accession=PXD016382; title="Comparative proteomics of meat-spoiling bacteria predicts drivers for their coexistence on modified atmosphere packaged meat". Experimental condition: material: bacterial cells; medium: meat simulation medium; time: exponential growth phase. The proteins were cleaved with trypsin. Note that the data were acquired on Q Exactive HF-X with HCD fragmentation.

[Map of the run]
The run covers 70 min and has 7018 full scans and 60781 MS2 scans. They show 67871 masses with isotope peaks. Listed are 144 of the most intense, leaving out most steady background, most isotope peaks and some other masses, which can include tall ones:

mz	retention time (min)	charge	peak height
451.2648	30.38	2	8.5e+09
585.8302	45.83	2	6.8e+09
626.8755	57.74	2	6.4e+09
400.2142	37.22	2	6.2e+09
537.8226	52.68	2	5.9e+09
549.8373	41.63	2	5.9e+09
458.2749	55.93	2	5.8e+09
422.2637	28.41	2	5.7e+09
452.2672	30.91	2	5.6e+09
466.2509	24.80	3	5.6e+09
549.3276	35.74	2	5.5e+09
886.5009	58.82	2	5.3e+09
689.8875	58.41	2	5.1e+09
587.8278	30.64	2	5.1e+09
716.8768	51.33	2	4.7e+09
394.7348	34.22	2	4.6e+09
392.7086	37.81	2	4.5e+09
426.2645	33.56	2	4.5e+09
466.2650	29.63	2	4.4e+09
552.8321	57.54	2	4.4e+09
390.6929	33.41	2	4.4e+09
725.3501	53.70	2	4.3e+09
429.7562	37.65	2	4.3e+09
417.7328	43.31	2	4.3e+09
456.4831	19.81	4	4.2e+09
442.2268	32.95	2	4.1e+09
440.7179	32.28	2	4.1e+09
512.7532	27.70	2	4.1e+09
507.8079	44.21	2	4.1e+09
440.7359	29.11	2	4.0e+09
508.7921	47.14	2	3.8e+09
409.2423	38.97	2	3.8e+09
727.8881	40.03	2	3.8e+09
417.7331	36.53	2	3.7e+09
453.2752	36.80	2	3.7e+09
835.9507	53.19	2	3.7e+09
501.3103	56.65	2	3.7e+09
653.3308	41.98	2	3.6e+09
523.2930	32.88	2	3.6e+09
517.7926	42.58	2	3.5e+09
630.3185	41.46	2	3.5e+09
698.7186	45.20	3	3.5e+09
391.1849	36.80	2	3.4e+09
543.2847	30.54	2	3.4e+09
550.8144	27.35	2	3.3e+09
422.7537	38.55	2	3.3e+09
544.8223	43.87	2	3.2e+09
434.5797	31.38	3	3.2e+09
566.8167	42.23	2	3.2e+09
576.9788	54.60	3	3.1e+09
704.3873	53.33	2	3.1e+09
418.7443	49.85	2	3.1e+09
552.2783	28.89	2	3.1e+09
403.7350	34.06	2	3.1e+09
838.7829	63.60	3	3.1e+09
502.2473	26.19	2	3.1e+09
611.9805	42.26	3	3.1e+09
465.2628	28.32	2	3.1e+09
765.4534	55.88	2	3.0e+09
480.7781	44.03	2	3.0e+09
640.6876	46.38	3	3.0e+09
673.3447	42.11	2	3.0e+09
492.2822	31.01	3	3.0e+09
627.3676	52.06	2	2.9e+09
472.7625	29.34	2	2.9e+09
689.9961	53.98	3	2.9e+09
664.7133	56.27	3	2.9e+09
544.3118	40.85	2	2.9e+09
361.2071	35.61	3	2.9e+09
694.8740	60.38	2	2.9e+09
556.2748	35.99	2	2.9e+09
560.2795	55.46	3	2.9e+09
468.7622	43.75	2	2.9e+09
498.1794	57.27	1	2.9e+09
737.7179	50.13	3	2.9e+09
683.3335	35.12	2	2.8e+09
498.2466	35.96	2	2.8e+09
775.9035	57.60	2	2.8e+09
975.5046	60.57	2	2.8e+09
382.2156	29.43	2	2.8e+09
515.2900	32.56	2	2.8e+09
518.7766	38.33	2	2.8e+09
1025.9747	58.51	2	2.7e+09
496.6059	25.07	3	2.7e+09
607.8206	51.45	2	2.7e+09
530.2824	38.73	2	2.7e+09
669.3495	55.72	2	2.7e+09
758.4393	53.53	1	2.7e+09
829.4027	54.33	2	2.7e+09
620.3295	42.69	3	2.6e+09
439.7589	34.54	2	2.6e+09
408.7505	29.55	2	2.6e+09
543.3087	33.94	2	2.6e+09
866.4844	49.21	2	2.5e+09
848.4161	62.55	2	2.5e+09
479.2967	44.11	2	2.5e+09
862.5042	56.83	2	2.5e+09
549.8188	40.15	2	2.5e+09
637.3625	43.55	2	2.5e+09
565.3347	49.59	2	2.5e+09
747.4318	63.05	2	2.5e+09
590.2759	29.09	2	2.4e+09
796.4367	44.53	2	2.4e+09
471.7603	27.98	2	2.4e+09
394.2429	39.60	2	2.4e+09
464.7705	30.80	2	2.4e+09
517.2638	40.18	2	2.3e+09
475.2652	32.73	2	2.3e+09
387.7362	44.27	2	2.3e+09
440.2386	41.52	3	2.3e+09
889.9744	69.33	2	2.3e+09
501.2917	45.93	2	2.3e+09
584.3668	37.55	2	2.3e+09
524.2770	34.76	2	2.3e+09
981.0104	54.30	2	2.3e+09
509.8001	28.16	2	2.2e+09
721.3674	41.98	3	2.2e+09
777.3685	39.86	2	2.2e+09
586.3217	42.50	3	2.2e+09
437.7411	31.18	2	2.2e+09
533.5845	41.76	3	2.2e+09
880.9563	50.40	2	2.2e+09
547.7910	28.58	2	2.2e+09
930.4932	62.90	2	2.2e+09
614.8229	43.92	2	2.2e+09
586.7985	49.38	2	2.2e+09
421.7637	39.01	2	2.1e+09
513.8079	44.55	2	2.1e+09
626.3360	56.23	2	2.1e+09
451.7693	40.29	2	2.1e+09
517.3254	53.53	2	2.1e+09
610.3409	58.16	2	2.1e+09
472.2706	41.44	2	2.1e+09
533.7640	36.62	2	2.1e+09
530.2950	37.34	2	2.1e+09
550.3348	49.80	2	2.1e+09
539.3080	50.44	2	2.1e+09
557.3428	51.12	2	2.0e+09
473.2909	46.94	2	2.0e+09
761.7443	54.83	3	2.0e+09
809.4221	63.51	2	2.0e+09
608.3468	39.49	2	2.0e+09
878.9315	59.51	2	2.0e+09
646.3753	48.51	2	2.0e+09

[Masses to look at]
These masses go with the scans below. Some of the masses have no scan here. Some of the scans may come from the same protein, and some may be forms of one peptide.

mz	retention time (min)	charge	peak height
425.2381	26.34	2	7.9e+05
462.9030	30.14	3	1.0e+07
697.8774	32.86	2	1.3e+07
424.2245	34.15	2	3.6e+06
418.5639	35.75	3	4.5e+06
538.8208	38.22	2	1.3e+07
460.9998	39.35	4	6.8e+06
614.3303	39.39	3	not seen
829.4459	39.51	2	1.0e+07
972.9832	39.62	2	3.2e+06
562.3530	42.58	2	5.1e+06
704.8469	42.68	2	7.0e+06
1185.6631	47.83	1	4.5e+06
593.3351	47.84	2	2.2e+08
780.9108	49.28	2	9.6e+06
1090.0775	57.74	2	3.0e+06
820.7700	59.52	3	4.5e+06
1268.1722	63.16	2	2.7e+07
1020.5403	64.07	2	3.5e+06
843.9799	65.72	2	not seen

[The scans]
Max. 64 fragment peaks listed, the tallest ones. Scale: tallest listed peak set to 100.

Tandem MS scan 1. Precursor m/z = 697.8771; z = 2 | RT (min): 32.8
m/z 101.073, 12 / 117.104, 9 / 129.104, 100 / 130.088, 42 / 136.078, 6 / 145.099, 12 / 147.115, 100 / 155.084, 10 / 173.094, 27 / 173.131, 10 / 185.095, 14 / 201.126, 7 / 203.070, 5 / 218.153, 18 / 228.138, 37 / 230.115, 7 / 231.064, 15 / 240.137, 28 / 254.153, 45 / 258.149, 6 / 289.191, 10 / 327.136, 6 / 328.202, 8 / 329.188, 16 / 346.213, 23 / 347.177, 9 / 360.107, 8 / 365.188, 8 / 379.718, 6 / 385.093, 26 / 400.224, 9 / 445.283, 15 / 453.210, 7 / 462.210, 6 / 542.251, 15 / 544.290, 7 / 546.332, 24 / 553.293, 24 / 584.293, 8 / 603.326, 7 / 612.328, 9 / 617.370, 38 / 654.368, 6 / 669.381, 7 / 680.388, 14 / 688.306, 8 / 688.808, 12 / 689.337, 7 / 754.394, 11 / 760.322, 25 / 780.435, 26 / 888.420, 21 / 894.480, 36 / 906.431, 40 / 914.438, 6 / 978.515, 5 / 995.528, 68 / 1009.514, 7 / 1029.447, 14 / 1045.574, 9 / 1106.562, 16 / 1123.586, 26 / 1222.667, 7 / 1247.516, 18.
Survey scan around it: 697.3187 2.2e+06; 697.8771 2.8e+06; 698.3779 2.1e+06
Peak identities: [(147.12, "y1 +K"), (218.15, "y2 +A"), (346.21, "y3 +Q"), (445.28, "y4 +V"), (546.33, "y5 +T"), (617.37, "y6 +A"), (780.44, "y7 +Y"), (894.48, "y8 +N"), (995.53, "y9 +T"), (1123.59, "y10 +Q"), (1222.67, "y11 +V"), (173.09, "b2 +AT"), (400.22, "b4 +VQ"), (129.10, "y1-H2O"), (130.09, "y1-NH3"), (201.13, "y2-NH3"), (328.20, "y3-H2O"), (329.19, "y3-NH3"), (1106.56, "y10-NH3"), (553.29, "y10-H2O(2+)"), (155.08, "b2-H2O"), (254.15, "b3-H2O"), (145.10, "a2"), (228.14, "VQ internal"), (230.12, "QT internal"), (101.07, "imm Q"), (136.08, "imm Y")]
Interpretation: ATVQTNYATVQAK
How sure: 99%

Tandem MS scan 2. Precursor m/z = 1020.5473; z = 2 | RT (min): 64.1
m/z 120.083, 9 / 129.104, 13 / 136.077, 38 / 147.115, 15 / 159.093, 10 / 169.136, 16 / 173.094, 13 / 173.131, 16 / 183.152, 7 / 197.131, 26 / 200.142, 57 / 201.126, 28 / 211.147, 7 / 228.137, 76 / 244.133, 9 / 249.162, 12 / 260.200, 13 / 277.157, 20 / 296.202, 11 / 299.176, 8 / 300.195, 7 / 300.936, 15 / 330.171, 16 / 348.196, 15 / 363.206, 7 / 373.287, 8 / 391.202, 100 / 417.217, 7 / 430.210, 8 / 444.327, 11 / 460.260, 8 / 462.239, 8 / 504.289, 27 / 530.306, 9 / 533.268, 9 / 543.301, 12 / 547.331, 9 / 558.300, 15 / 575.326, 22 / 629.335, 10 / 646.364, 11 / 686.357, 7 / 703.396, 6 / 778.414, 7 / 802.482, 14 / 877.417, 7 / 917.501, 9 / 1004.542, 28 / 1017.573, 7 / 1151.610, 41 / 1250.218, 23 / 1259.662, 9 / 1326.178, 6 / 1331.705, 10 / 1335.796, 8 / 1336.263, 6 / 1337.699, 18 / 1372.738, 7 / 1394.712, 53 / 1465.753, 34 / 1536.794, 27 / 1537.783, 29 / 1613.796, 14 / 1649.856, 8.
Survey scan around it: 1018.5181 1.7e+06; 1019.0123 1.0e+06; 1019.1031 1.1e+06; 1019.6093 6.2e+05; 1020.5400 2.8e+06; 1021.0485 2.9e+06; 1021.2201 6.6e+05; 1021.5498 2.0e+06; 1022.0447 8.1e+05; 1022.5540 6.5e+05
Peak identities: [(147.12, "y1 +K"), (260.20, "y2 +L"), (373.29, "y3 +L"), (444.33, "y4 +A"), (802.48, "y7 +TQE"), (917.50, "y8 +D"), (1004.54, "y9 +S"), (1151.61, "y10 +F"), (1337.70, "y11 +W"), (1394.71, "y12 +G"), (1465.75, "y13 +A"), (1536.79, "y14 +A"), (1649.86, "y15 +L"), (228.14, "b2 +NI"), (391.20, "b3 +Y"), (504.29, "b4 +L"), (575.33, "b5 +A"), (646.36, "b6 +A"), (703.40, "b7 +G"), (129.10, "y1-H2O"), (558.30, "b5-NH3"), (629.34, "b6-NH3"), (686.36, "b7-NH3"), (200.14, "a2"), (363.21, "a3"), (547.33, "a5"), (249.16, "IY-CO internal"), (277.16, "IY internal"), (348.20, "YLA internal"), (120.08, "imm F"), (136.08, "imm Y"), (159.09, "imm W")]
Interpretation: NIYLAAGWFSDTQEALLK
How sure: 90%

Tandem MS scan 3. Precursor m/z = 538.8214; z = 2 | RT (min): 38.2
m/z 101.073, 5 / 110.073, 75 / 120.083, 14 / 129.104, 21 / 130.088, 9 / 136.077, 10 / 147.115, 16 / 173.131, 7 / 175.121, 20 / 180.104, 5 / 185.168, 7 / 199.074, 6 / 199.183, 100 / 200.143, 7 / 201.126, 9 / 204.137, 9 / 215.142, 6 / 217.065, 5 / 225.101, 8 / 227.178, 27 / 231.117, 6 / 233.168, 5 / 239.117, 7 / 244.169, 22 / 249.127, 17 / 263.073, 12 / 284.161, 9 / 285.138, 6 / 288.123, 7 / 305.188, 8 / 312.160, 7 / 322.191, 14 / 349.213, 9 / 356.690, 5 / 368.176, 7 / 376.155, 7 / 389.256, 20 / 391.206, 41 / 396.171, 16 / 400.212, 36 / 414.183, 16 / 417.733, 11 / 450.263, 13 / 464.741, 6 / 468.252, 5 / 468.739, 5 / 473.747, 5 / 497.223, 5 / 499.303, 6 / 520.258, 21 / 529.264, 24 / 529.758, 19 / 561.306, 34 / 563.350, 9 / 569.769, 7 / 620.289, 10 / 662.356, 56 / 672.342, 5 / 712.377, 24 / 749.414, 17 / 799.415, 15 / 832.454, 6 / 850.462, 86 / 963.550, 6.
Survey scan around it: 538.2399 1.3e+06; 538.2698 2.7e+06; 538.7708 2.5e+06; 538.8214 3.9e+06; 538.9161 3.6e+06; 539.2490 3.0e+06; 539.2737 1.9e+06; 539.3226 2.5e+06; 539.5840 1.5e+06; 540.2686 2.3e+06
Peak identities: [(147.12, "y1 +K"), (349.21, "y3 +TT"), (450.26, "y4 +T"), (563.35, "y5 +I"), (749.41, "y7 +GE"), (850.46, "y8 +T"), (963.55, "y9 +I"), (227.18, "b2 +LI"), (129.10, "y1-H2O"), (130.09, "y1-NH3"), (832.45, "y8-H2O"), (199.18, "a2"), (288.12, "TGE internal")]
Interpretation: LITGEITTTK
How sure: 99%

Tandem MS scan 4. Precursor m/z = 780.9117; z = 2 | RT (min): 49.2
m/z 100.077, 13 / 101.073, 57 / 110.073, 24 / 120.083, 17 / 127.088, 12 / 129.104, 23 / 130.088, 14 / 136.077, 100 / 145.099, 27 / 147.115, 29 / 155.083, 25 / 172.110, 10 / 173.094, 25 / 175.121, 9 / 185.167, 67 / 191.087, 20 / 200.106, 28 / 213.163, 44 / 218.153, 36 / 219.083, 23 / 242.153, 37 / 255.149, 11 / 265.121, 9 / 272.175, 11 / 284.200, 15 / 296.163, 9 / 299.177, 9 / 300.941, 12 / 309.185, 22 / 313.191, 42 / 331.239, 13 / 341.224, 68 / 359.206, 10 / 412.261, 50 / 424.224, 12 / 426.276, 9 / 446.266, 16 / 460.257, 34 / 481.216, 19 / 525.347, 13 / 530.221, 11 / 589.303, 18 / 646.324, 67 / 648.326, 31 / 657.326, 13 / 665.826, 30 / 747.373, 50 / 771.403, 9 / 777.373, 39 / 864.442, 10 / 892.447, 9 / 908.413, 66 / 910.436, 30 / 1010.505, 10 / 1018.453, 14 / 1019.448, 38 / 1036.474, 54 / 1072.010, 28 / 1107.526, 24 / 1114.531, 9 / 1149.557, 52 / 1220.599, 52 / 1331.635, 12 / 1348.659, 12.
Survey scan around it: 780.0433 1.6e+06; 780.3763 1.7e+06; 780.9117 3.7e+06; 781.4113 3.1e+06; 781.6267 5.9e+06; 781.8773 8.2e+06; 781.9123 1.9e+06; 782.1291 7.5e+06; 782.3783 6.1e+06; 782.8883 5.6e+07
Peak identities: [(147.12, "y1 +K"), (218.15, "y2 +A"), (331.24, "y3 +L"), (446.27, "y4 +D"), (648.33, "y6 +SD"), (777.37, "y7 +E"), (908.41, "y8 +M"), (1036.47, "y9 +Q"), (1149.56, "y10 +L"), (1220.60, "y11 +A"), (1348.66, "y12 +Q"), (213.16, "b2 +VL"), (341.22, "b3 +Q"), (412.26, "b4 +A"), (525.35, "b5 +L"), (129.10, "y1-H2O"), (130.09, "y1-NH3"), (1019.45, "y9-NH3"), (1331.64, "y12-NH3"), (665.83, "y12-H2O(2+)"), (185.17, "a2"), (172.11, "QA-CO internal"), (200.11, "QA internal"), (242.15, "LQ internal"), (313.19, "LQA internal"), (426.28, "LQAL internal"), (101.07, "imm Q")]
Interpretation: VLQALQMESDDLAK
How sure: 99%

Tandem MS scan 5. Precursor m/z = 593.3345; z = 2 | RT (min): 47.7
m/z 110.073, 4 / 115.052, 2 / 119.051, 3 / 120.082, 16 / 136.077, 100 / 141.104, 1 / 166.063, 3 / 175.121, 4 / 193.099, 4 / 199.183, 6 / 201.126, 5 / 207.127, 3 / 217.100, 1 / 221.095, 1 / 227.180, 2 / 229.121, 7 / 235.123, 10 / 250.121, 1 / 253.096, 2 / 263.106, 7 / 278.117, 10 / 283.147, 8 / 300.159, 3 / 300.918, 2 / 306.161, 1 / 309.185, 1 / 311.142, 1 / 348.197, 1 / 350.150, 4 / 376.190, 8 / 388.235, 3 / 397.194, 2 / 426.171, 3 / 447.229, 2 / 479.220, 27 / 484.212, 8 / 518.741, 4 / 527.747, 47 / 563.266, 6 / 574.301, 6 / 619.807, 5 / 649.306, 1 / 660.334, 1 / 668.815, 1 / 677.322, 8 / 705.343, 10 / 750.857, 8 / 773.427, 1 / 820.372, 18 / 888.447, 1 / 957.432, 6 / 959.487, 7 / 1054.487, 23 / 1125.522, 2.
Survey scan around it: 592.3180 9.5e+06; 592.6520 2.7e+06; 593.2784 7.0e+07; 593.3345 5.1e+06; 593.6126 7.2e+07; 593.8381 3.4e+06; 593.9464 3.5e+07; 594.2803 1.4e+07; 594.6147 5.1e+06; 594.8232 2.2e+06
Peak identities: [(175.12, "y1 +R"), (660.33, "y5"), (773.43, "y6 +L"), (888.45, "y7 +D"), (959.49, "y8 +A"), (227.18, "b2 +LI"), (199.18, "a2")]
Interpretation: LIADLEEINR
How sure: 90%
Apparently also in the isolation window: GGYFDLAPHDMGENVR (3+), giving b2 115.05, b3 278.12, y3 388.24, y5 574.30, y6 705.34, y7 820.37, y8 957.43, y9 1054.49, y10 1125.52

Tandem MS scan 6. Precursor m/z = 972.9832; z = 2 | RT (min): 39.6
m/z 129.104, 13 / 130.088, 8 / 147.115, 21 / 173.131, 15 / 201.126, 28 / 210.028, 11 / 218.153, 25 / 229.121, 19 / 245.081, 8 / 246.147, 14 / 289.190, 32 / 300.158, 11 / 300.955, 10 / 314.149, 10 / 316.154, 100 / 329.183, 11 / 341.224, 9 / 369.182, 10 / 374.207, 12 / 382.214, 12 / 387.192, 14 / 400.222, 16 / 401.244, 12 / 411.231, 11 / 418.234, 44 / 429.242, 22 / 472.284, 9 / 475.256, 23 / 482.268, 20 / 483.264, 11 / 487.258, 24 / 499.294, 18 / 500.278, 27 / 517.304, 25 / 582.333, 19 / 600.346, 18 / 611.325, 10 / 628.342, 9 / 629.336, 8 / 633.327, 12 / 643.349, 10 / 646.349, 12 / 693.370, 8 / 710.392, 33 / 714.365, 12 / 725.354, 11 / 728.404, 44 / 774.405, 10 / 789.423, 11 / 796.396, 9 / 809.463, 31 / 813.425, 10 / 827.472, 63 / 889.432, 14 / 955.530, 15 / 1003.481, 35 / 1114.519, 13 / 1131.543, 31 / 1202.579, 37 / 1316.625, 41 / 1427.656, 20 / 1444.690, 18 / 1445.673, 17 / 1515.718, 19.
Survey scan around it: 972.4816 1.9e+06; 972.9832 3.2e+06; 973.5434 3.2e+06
Peak identities: [(147.12, "y1 +K"), (218.15, "y2 +A"), (289.19, "y3 +A"), (418.23, "y4 +E"), (517.30, "y5 +V"), (646.35, "y6 +E"), (774.41, "y7 +Q"), (889.43, "y8 +D"), (1003.48, "y9 +N"), (1131.54, "y10 +Q"), (1202.58, "y11 +A"), (1316.63, "y12 +N"), (1444.69, "y13 +Q"), (1515.72, "y14 +A"), (201.13, "b2 +SL"), (316.15, "b3 +D"), (429.24, "b4 +L"), (500.28, "b5 +A"), (628.34, "b6 +Q"), (813.43, "b8 +NA"), (1427.66, "b13"), (129.10, "y1-H2O"), (130.09, "y1-NH3"), (400.22, "y4-H2O"), (499.29, "y5-H2O"), (1114.52, "y10-NH3"), (411.23, "b4-H2O"), (482.27, "b5-H2O"), (725.35, "b7-NH3"), (796.40, "b8-NH3"), (173.13, "a2"), (401.24, "a4"), (472.28, "a5"), (600.35, "a6"), (229.12, "LD internal"), (300.16, "DLA internal"), (314.15, "AQN internal")]
Interpretation: SLDLAQNAQNDQEVEAAK at M+1
How sure: 99%

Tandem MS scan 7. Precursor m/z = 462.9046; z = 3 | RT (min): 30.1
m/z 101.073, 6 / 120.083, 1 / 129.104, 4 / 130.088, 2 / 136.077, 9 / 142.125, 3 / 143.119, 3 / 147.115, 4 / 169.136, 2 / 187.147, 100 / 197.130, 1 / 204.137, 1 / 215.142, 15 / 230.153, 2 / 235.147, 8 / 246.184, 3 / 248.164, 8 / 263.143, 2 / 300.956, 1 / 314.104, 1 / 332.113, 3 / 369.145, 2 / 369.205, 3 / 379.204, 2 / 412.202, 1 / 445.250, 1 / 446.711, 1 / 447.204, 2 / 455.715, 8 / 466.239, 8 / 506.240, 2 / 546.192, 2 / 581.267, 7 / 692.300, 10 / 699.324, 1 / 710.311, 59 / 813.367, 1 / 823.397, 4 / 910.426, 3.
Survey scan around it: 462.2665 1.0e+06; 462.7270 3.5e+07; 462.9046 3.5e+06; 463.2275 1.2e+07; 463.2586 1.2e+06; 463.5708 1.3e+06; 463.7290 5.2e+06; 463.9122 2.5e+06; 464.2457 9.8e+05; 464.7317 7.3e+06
Peak identities: [(369.21, "y3 +HGR"), (699.32, "y6 +SQD"), (813.37, "y7 +N"), (910.43, "y8 +P"), (455.72, "y8(2+)"), (506.24, "y9(2+) +T"), (263.14, "b2 +YV"), (446.71, "y8-H2O(2+)"), (447.20, "y8-NH3(2+)"), (235.15, "a2"), (101.07, "imm Q"), (136.08, "imm Y")]
Interpretation: YVLTPNSQDHGR
How sure: 90%
Apparently also in the isolation window: TIEDSMTK (2+), giving y1 147.12, b2 215.14, y2 248.16, y3 379.20, y4 466.24, y5 581.27, y6 710.31, y7 823.40

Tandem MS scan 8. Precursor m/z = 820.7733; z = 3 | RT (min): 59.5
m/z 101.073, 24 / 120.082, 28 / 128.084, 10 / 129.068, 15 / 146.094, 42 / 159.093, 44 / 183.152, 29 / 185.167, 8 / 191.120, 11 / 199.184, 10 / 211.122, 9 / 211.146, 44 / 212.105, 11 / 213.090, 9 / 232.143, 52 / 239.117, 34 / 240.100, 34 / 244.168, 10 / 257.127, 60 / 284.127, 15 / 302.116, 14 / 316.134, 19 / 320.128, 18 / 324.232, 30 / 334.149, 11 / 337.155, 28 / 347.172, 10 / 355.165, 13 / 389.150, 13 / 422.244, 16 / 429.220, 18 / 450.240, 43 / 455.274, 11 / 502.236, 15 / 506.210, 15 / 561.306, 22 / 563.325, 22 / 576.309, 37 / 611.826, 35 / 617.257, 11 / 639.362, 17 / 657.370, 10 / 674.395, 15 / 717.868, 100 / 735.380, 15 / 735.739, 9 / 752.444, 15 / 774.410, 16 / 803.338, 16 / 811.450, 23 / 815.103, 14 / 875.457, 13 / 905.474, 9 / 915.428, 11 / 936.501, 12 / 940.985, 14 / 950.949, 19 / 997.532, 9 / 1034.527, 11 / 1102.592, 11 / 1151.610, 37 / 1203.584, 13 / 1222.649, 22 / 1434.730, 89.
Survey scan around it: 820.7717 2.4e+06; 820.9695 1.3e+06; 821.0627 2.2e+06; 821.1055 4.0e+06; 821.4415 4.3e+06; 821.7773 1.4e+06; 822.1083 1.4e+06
Peak identities: [(232.14, "y2 +GR"), (347.17, "y3 +D"), (561.31, "y5 +TL"), (674.40, "y6 +I"), (811.45, "y7 +H"), (997.53, "y8 +W"), (1151.61, "y10 +PG"), (576.31, "y10(2+)"), (1222.65, "y11 +A"), (611.83, "y11(2+)"), (1434.73, "y13 +PD"), (717.87, "y13(2+)"), (774.41, "y14(2+) +I"), (875.46, "y16(2+) +TT"), (940.99, "y17(2+) +M"), (1102.59, "y20(2+) +PLI"), (257.13, "b2 +QQ"), (657.37, "y6-NH3"), (239.12, "b2-H2O"), (240.10, "b2-NH3"), (337.16, "b3-NH3"), (450.24, "b4-NH3"), (563.33, "b5-NH3"), (101.07, "a1"), (815.10, "prec-NH3(3+)"), (183.15, "PL-CO internal"), (211.15, "PL internal"), (213.09, "PD internal"), (284.13, "PDA internal"), (316.13, "MTT-H2O internal"), (324.23, "PLI internal"), (334.15, "MTT internal"), (455.27, "PLIM internal"), (159.09, "imm W")]
Interpretation: QQPLIMTTIPDAPGWHITLDGR
How sure: 99%

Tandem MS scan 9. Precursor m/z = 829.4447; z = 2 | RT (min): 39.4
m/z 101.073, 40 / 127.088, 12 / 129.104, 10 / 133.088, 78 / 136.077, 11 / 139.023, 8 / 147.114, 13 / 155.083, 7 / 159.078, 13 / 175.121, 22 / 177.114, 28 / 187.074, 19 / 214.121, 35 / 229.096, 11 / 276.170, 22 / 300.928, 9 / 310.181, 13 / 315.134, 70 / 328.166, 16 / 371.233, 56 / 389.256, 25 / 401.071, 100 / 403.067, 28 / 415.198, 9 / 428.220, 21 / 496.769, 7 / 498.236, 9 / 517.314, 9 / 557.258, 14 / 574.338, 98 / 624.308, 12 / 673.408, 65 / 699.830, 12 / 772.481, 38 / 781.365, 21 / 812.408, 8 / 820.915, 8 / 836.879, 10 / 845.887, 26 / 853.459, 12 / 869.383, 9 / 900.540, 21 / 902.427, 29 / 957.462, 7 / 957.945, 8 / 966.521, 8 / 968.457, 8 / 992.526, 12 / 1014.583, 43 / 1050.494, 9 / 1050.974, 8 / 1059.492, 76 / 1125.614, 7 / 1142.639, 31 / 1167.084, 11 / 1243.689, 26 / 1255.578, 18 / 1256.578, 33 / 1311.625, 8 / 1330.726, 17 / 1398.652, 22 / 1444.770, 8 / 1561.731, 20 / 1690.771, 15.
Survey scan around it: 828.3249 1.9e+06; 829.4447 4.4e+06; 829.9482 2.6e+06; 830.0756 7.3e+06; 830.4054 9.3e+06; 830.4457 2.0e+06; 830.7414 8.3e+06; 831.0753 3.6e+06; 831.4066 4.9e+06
Peak identities: [(175.12, "y1 +R"), (276.17, "y2 +T"), (389.26, "y3 +L"), (517.31, "y4 +Q"), (574.34, "y5 +G"), (673.41, "y6 +V"), (772.48, "y7 +V"), (900.54, "y8 +Q"), (1014.58, "y9 +N"), (1142.64, "y10 +Q"), (1243.69, "y11 +T"), (1330.73, "y12 +S"), (1444.77, "y13 +N"), (214.12, "b2 +VN"), (328.17, "b3 +N"), (415.20, "b4 +S"), (1125.61, "y10-NH3"), (498.24, "b5-H2O"), (869.38, "b8-NH3"), (968.46, "b9-NH3"), (101.07, "imm Q")]
Interpretation: VNNSTQNQVVGQLTR
How sure: 99%

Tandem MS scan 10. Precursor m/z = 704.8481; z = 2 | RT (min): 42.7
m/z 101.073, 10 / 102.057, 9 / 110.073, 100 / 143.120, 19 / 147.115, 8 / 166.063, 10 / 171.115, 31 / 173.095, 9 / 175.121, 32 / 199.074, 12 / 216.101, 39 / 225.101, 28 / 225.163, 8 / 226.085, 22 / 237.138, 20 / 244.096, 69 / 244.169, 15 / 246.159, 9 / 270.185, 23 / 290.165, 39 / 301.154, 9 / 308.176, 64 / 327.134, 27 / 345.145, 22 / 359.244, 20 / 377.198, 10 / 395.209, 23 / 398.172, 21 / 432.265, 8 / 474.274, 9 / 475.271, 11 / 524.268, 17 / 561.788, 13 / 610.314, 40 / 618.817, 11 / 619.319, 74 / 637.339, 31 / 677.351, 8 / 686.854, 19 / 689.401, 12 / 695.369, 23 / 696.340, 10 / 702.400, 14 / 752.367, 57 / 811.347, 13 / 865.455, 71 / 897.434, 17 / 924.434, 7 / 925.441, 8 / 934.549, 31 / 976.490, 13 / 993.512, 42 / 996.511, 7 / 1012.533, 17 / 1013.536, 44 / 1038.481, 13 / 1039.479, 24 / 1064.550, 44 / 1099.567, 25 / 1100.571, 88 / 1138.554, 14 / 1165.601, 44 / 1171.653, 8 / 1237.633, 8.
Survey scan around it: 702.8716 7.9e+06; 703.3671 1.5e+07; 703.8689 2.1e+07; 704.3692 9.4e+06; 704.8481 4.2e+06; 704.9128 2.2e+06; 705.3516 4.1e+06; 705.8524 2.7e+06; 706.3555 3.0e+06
Peak identities: [(175.12, "y1 +R"), (246.16, "y2 +A"), (359.24, "y3 +L"), (474.27, "y4 +D"), (637.34, "y5 +Y"), (752.37, "y6 +D"), (865.46, "y7 +I"), (993.51, "y8 +Q"), (1064.55, "y9 +A"), (1165.60, "y10 +T"), (244.10, "b2 +NE"), (345.15, "b3 +T"), (976.49, "y8-NH3"), (524.27, "y9-NH3(2+)"), (226.09, "b2-H2O"), (327.13, "b3-H2O"), (398.17, "b4-H2O"), (216.10, "a2"), (696.34, "prec-NH3(2+)"), (173.10, "TA internal"), (301.15, "TAQ internal"), (101.07, "imm Q"), (102.06, "imm E")]
Interpretation: NETAQIDYDLAR
How sure: 99%
Apparently also in the isolation window: GIHSFYNLSAAAR (2+), giving b2 171.12, b3 308.18, b4 395.21, y5 475.27, y7 702.40, y9 1012.53, y10 1099.57

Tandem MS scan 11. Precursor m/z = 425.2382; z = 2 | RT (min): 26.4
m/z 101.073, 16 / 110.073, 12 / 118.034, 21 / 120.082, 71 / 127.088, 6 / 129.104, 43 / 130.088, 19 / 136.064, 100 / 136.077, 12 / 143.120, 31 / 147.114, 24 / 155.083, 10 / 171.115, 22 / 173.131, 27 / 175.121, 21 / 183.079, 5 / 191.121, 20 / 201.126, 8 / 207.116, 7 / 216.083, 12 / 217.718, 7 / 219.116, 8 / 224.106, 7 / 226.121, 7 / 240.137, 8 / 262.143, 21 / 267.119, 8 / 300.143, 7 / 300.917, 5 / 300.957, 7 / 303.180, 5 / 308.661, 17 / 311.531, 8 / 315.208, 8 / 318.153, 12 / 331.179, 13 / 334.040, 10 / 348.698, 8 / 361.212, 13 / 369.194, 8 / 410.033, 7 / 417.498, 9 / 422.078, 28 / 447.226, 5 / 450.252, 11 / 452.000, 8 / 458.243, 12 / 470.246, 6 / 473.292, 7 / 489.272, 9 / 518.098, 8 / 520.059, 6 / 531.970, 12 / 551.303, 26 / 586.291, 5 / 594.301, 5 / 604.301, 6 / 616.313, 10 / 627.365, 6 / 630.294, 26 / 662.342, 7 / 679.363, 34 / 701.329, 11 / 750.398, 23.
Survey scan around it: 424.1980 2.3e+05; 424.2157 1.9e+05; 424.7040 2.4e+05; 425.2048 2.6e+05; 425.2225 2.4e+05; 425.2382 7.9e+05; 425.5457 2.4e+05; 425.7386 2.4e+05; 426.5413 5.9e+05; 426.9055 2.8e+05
Peak identities: [(175.12, "y1 +R"), (303.18, "y2 +Q"), (450.25, "y3 +F"), (551.30, "y4 +T"), (679.36, "y5 +Q"), (750.40, "y6 +A"), (171.12, "b2 +VA"), (662.34, "y5-NH3"), (331.18, "y5-H2O(2+)"), (143.12, "a2"), (101.07, "imm Q"), (120.08, "imm F")]
Interpretation: VAQTFQR
How sure: 99%

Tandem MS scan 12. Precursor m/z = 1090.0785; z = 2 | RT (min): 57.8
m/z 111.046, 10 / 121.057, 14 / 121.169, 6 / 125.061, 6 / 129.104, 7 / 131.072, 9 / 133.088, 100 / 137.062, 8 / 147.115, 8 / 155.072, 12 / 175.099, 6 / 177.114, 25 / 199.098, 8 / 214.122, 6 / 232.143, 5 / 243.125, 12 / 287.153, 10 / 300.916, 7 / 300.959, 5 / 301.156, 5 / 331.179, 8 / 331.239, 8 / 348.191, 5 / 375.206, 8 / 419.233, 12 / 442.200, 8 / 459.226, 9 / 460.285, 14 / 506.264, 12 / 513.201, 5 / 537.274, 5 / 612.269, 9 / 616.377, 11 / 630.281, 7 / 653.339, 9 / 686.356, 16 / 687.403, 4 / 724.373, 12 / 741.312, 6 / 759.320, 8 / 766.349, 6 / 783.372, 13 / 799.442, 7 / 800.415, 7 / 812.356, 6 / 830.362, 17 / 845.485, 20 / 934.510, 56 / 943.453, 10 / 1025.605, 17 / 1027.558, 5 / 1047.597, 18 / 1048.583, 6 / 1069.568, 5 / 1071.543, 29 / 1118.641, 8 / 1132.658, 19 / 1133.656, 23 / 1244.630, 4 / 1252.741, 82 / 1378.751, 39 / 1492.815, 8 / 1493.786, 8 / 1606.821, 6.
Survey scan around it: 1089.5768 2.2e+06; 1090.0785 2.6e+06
Peak identities: [(147.12, "y1 +K"), (348.19, "y3 +NS"), (419.23, "y4 +A"), (506.26, "y5 +S"), (653.34, "y6 +F"), (724.37, "y7 +A"), (934.51, "y9 +PI"), (1047.60, "y10 +L"), (1118.64, "y11 +A"), (1378.75, "y13 +PY"), (1492.82, "y14 +N"), (1606.82, "y15 +N"), (459.23, "b5"), (686.36, "b7 +LN"), (1244.63, "b12"), (129.10, "y1-H2O"), (442.20, "b5-NH3"), (783.37, "b8-NH3"), (301.16, "SNV internal")]
Interpretation: GTSNVLNNPYALPIAFSANSK at M+1
How sure: 99%

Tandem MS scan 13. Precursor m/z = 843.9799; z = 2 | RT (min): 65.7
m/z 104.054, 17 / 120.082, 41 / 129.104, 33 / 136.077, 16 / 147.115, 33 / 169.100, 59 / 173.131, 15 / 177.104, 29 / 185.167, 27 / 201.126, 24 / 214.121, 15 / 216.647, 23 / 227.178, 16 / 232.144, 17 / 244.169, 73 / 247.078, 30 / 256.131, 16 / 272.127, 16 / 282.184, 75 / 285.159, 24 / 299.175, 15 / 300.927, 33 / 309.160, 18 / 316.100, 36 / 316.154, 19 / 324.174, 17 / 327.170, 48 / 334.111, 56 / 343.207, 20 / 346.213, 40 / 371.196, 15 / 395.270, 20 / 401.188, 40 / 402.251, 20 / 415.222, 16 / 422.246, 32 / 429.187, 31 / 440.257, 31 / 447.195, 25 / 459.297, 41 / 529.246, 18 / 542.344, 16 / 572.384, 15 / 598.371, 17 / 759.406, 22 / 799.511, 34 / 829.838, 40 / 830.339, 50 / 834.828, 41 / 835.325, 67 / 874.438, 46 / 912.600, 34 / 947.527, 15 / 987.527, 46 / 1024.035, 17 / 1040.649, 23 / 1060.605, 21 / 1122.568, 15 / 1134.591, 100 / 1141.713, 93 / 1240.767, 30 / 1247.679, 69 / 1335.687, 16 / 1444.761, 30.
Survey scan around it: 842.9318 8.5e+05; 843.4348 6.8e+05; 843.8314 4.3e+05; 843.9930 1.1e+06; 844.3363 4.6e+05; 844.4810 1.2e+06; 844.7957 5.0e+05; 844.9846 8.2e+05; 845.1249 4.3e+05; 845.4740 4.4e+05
Peak identities: [(147.12, "y1 +K"), (346.21, "y3 +AQ"), (459.30, "y4 +L"), (572.38, "y5 +L"), (799.51, "y7 +NL"), (912.60, "y8 +I"), (1040.65, "y9 +Q"), (1141.71, "y10 +T"), (1240.77, "y11 +V"), (247.08, "b2 +MD"), (334.11, "b3 +S"), (447.20, "b4 +L"), (129.10, "y1-H2O"), (316.10, "b3-H2O"), (429.19, "b4-H2O"), (316.15, "DSL internal"), (415.22, "DSLV internal"), (104.05, "imm M")]
Interpretation: MDSLVTQINLLLAQK
How sure: 90%
Apparently also in the isolation window: SAPAIIFIDEIDAVGR (2+), giving y2 232.14, b3 256.13, b4 327.17, y4 402.25, b5 440.26, y7 759.41, y8 874.44, y9 987.53, y10 1134.59, y11 1247.68

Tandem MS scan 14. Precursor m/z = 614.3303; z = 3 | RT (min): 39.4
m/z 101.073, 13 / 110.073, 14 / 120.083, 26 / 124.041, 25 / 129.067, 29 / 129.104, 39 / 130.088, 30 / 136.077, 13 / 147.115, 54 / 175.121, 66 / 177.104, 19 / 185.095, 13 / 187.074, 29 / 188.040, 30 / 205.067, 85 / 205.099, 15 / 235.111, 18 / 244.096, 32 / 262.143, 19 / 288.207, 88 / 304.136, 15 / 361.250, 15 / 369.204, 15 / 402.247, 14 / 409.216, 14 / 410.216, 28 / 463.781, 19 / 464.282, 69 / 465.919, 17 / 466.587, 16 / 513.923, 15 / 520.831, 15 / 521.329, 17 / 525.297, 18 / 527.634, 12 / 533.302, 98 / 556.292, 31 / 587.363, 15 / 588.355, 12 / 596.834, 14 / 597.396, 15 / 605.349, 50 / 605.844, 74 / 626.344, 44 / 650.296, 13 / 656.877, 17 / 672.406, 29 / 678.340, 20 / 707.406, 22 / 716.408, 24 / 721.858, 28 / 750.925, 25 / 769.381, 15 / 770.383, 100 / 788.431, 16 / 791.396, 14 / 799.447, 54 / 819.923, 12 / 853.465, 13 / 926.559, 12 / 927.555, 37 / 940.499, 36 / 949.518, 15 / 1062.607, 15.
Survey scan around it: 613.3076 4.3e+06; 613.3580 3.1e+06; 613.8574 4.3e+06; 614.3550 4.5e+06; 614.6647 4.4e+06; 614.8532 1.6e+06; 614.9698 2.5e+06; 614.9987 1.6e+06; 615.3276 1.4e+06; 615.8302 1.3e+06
Peak identities: [(147.12, "y1 +K"), (361.25, "y3 +TI"), (949.52, "y8"), (1062.61, "y9 +I"), (588.36, "y10(2+) +L"), (656.88, "y11(2+) +H"), (707.41, "y12(2+) +T"), (750.93, "y13(2+) +S"), (799.45, "y14(2+) +P"), (533.30, "y14(3+)"), (129.07, "b2 +AG"), (244.10, "b3 +D"), (791.40, "b15(2+)"), (129.10, "y1-H2O"), (130.09, "y1-NH3"), (101.07, "a2"), (110.07, "imm H"), (136.08, "imm Y")]
Interpretation: AGDPSTHLIGYRPDTIK
How sure: 99%

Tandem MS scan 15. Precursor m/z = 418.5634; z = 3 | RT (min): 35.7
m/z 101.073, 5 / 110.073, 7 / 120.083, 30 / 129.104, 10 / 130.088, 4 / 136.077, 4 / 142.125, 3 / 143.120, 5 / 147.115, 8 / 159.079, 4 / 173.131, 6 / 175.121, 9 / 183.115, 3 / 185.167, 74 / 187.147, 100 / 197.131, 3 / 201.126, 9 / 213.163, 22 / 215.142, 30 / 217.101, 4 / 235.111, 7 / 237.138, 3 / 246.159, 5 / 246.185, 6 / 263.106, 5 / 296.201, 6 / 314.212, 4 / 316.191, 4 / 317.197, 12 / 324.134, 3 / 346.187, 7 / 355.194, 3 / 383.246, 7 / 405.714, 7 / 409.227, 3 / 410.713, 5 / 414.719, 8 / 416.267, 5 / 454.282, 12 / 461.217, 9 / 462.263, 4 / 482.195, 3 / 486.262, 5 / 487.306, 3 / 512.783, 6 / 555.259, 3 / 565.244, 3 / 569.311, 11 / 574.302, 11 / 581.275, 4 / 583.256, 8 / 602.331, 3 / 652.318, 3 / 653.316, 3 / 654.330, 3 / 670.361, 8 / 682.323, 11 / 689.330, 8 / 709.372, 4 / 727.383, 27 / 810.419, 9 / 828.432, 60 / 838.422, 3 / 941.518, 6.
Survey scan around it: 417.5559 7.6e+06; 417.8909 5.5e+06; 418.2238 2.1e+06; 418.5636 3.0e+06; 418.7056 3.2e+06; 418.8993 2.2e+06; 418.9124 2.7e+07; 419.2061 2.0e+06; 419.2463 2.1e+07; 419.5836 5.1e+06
Peak identities: [(175.12, "y1 +R"), (246.16, "y2 +A"), (317.20, "y3 +A"), (416.27, "y4 +V"), (487.31, "y5 +A"), (602.33, "y6 +D"), (838.42, "b7"), (410.71, "b7-H2O(2+)"), (810.42, "a7"), (101.07, "imm Q"), (120.08, "imm F")]
Interpretation: FKQTFDAVAAR
How sure: 90%
Apparently also in the isolation window: FDIDGNR (2+), giving b2 263.11, y3 346.19, y4 461.22, y5 574.30, y6 689.33

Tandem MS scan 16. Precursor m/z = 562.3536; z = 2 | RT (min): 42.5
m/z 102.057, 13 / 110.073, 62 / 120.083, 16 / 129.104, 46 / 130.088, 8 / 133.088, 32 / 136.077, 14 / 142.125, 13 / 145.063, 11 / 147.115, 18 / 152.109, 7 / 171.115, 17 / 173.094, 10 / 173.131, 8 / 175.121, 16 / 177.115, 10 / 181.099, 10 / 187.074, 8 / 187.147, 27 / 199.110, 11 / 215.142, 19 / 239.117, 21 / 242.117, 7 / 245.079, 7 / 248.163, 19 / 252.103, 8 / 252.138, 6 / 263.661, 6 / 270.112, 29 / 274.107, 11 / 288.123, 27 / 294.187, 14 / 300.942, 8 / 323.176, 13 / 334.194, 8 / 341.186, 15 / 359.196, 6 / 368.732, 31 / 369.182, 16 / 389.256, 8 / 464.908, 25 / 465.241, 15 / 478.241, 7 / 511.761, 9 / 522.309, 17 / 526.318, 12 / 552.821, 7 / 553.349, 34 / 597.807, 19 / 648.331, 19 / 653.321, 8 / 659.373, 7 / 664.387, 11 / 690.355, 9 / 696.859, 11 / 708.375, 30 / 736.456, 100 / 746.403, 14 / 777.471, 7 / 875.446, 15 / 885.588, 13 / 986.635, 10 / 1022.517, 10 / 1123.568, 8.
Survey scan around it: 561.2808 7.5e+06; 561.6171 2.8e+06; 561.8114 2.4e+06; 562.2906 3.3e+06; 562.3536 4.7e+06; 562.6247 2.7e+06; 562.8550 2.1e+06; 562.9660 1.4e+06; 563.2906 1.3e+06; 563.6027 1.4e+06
Peak identities: [(147.12, "y1 +K"), (248.16, "y2 +T"), (885.59, "y8"), (986.64, "y9 +T"), (239.12, "b2 +HT"), (664.39, "b6"), (777.47, "b7 +L"), (129.10, "y1-H2O"), (130.09, "y1-NH3"), (553.35, "prec-H2O(2+)"), (110.07, "imm H")]
Interpretation: HTVLVNLVTK
How sure: 99%

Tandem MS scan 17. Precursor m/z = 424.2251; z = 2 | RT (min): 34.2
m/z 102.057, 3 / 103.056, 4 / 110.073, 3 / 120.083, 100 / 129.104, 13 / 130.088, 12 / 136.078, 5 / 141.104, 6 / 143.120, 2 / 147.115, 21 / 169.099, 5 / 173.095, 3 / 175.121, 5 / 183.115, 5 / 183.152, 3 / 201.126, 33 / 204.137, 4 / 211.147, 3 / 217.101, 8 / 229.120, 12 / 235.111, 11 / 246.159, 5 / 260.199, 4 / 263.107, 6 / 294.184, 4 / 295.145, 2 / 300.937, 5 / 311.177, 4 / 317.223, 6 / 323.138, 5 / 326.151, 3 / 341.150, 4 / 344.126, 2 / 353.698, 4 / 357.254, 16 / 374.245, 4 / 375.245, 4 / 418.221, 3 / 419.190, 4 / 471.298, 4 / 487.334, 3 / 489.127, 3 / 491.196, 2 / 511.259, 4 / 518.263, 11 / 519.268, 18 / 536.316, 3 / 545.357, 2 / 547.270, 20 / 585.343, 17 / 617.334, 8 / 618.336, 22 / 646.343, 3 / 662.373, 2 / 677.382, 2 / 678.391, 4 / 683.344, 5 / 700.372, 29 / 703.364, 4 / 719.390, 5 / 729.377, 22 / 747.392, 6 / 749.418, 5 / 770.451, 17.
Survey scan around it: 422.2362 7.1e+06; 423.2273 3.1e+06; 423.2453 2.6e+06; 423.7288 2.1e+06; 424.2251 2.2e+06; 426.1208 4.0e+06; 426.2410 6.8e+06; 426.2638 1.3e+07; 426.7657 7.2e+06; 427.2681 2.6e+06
Peak identities: [(147.12, "y1 +K"), (260.20, "y2 +L"), (357.25, "y3 +P"), (471.30, "y4 +N"), (585.34, "y5 +N"), (700.37, "y6 +D"), (263.11, "b2 +FD"), (491.20, "b4 +NN"), (129.10, "y1-H2O"), (130.09, "y1-NH3"), (683.34, "y6-NH3"), (235.11, "a2"), (326.15, "NNP internal"), (344.13, "DNN internal"), (120.08, "imm F")]
Interpretation: FDNNPLK
How sure: 99%

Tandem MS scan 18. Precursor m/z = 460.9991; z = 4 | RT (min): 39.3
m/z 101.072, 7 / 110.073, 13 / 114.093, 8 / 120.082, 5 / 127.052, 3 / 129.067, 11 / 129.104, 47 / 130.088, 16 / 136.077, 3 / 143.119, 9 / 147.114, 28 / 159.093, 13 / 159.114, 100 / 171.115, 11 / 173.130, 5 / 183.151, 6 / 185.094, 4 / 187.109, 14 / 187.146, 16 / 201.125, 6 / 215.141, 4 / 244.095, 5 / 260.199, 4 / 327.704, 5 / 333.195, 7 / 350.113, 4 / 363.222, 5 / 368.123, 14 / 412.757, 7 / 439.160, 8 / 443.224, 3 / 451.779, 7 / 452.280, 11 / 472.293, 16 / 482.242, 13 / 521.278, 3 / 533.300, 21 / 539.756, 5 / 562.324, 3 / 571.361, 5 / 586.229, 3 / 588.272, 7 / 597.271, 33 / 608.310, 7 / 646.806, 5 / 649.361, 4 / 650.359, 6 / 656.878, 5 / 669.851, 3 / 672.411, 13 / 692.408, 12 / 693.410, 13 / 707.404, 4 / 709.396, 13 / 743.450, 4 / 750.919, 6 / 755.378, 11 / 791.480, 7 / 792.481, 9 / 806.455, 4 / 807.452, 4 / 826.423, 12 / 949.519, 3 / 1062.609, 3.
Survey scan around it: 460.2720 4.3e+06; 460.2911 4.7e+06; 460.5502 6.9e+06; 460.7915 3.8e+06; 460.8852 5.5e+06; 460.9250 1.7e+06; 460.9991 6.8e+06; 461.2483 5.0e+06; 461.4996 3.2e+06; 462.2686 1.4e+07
Same neutral mass as scan 14, in a different charge state and at about the same time. The peaks in common include scan 14's b3, y1, y8, y9, y11(2+), y12(2+), y13(2+) and y14(3+).
Peak identities: [(147.11, "y1 +K"), (260.20, "y2 +I"), (949.52, "y8"), (1062.61, "y9 +I"), (656.88, "y11(2+) +HL"), (707.40, "y12(2+) +T"), (750.92, "y13(2+) +S"), (533.30, "y14(3+) +P"), (129.07, "b2 +AG"), (244.10, "b3 +D"), (129.10, "y1-H2O"), (130.09, "y1-NH3"), (101.07, "a2"), (110.07, "imm H"), (136.08, "imm Y")]
Interpretation: AGDPSTHLIGYRPDTIK
How sure: 99%
Apparently also in the isolation window: SVDDHAFSSTWK (3+), giving b2 187.11, y2 333.20, y4 521.28, y5 608.31, y6 755.38, y7 826.42

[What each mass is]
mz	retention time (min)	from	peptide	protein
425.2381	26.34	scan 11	VAQTFQR	YfhO family protein (A0AB35FYG7)
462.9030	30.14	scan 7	YVLTPNSQDHGR	YfhO family protein (A0AB35FYG7)
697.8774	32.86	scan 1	ATVQTNYATVQAK	smc
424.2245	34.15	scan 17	FDNNPLK	YfhO family protein (A0AB35FYG7)
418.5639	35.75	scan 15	FKQTFDAVAAR	smc
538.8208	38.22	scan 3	LITGEITTTK	YfhO family protein (A0AB35FYG7)
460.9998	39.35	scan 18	AGDPSTHLIGYRPDTIK	YfhO family protein (A0AB35FYG7)
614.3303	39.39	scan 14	AGDPSTHLIGYRPDTIK	YfhO family protein (A0AB35FYG7)
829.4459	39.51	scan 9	VNNSTQNQVVGQLTR	smc
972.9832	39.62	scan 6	SLDLAQNAQNDQEVEAAK at M+1	smc
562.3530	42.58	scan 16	HTVLVNLVTK	YfhO family protein (A0AB35FYG7)
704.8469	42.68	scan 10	NETAQIDYDLAR	smc
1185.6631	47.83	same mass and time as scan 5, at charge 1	LIADLEEINR	Nucleoside 2-deoxyribosyltransferase (A0AB35FX82)
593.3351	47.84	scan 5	LIADLEEINR	Nucleoside 2-deoxyribosyltransferase (A0AB35FX82)
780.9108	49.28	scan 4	VLQALQMESDDLAK	smc
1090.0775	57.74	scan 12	GTSNVLNNPYALPIAFSANSK at M+1	YfhO family protein (A0AB35FYG7)
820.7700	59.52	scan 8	QQPLIMTTIPDAPGWHITLDGR	YfhO family protein (A0AB35FYG7)
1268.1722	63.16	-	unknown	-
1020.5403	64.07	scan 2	NIYLAAGWFSDTQEALLK	Nucleoside 2-deoxyribosyltransferase (A0AB35FX82)
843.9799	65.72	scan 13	MDSLVTQINLLLAQK	smc

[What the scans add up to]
- Scans 1, 4, 6, 9, 10, 13 and 15: 7 peptides of Chromosome partition protein Smc (smc, A0AB35FXT8). These scans cover residues 725-736, 747-760, 775-792, 812-839, 917-931 and 1031-1041 of its 1184 residues.
- Scans 2 and 5: 2 peptides of Nucleoside 2-deoxyribosyltransferase (KII88_01185, A0AB35FX82). These scans cover residues 6-15 and 28-45 of its 178 residues.
- Scans 3, 7, 8, 11, 12, 14, 16, 17 and 18: 8 peptides of YfhO family protein (KII88_02300, A0AB35FYG7). These scans cover residues 267-273, 488-494, 551-579, 587-607, 714-723 and 777-808 of its 870 residues.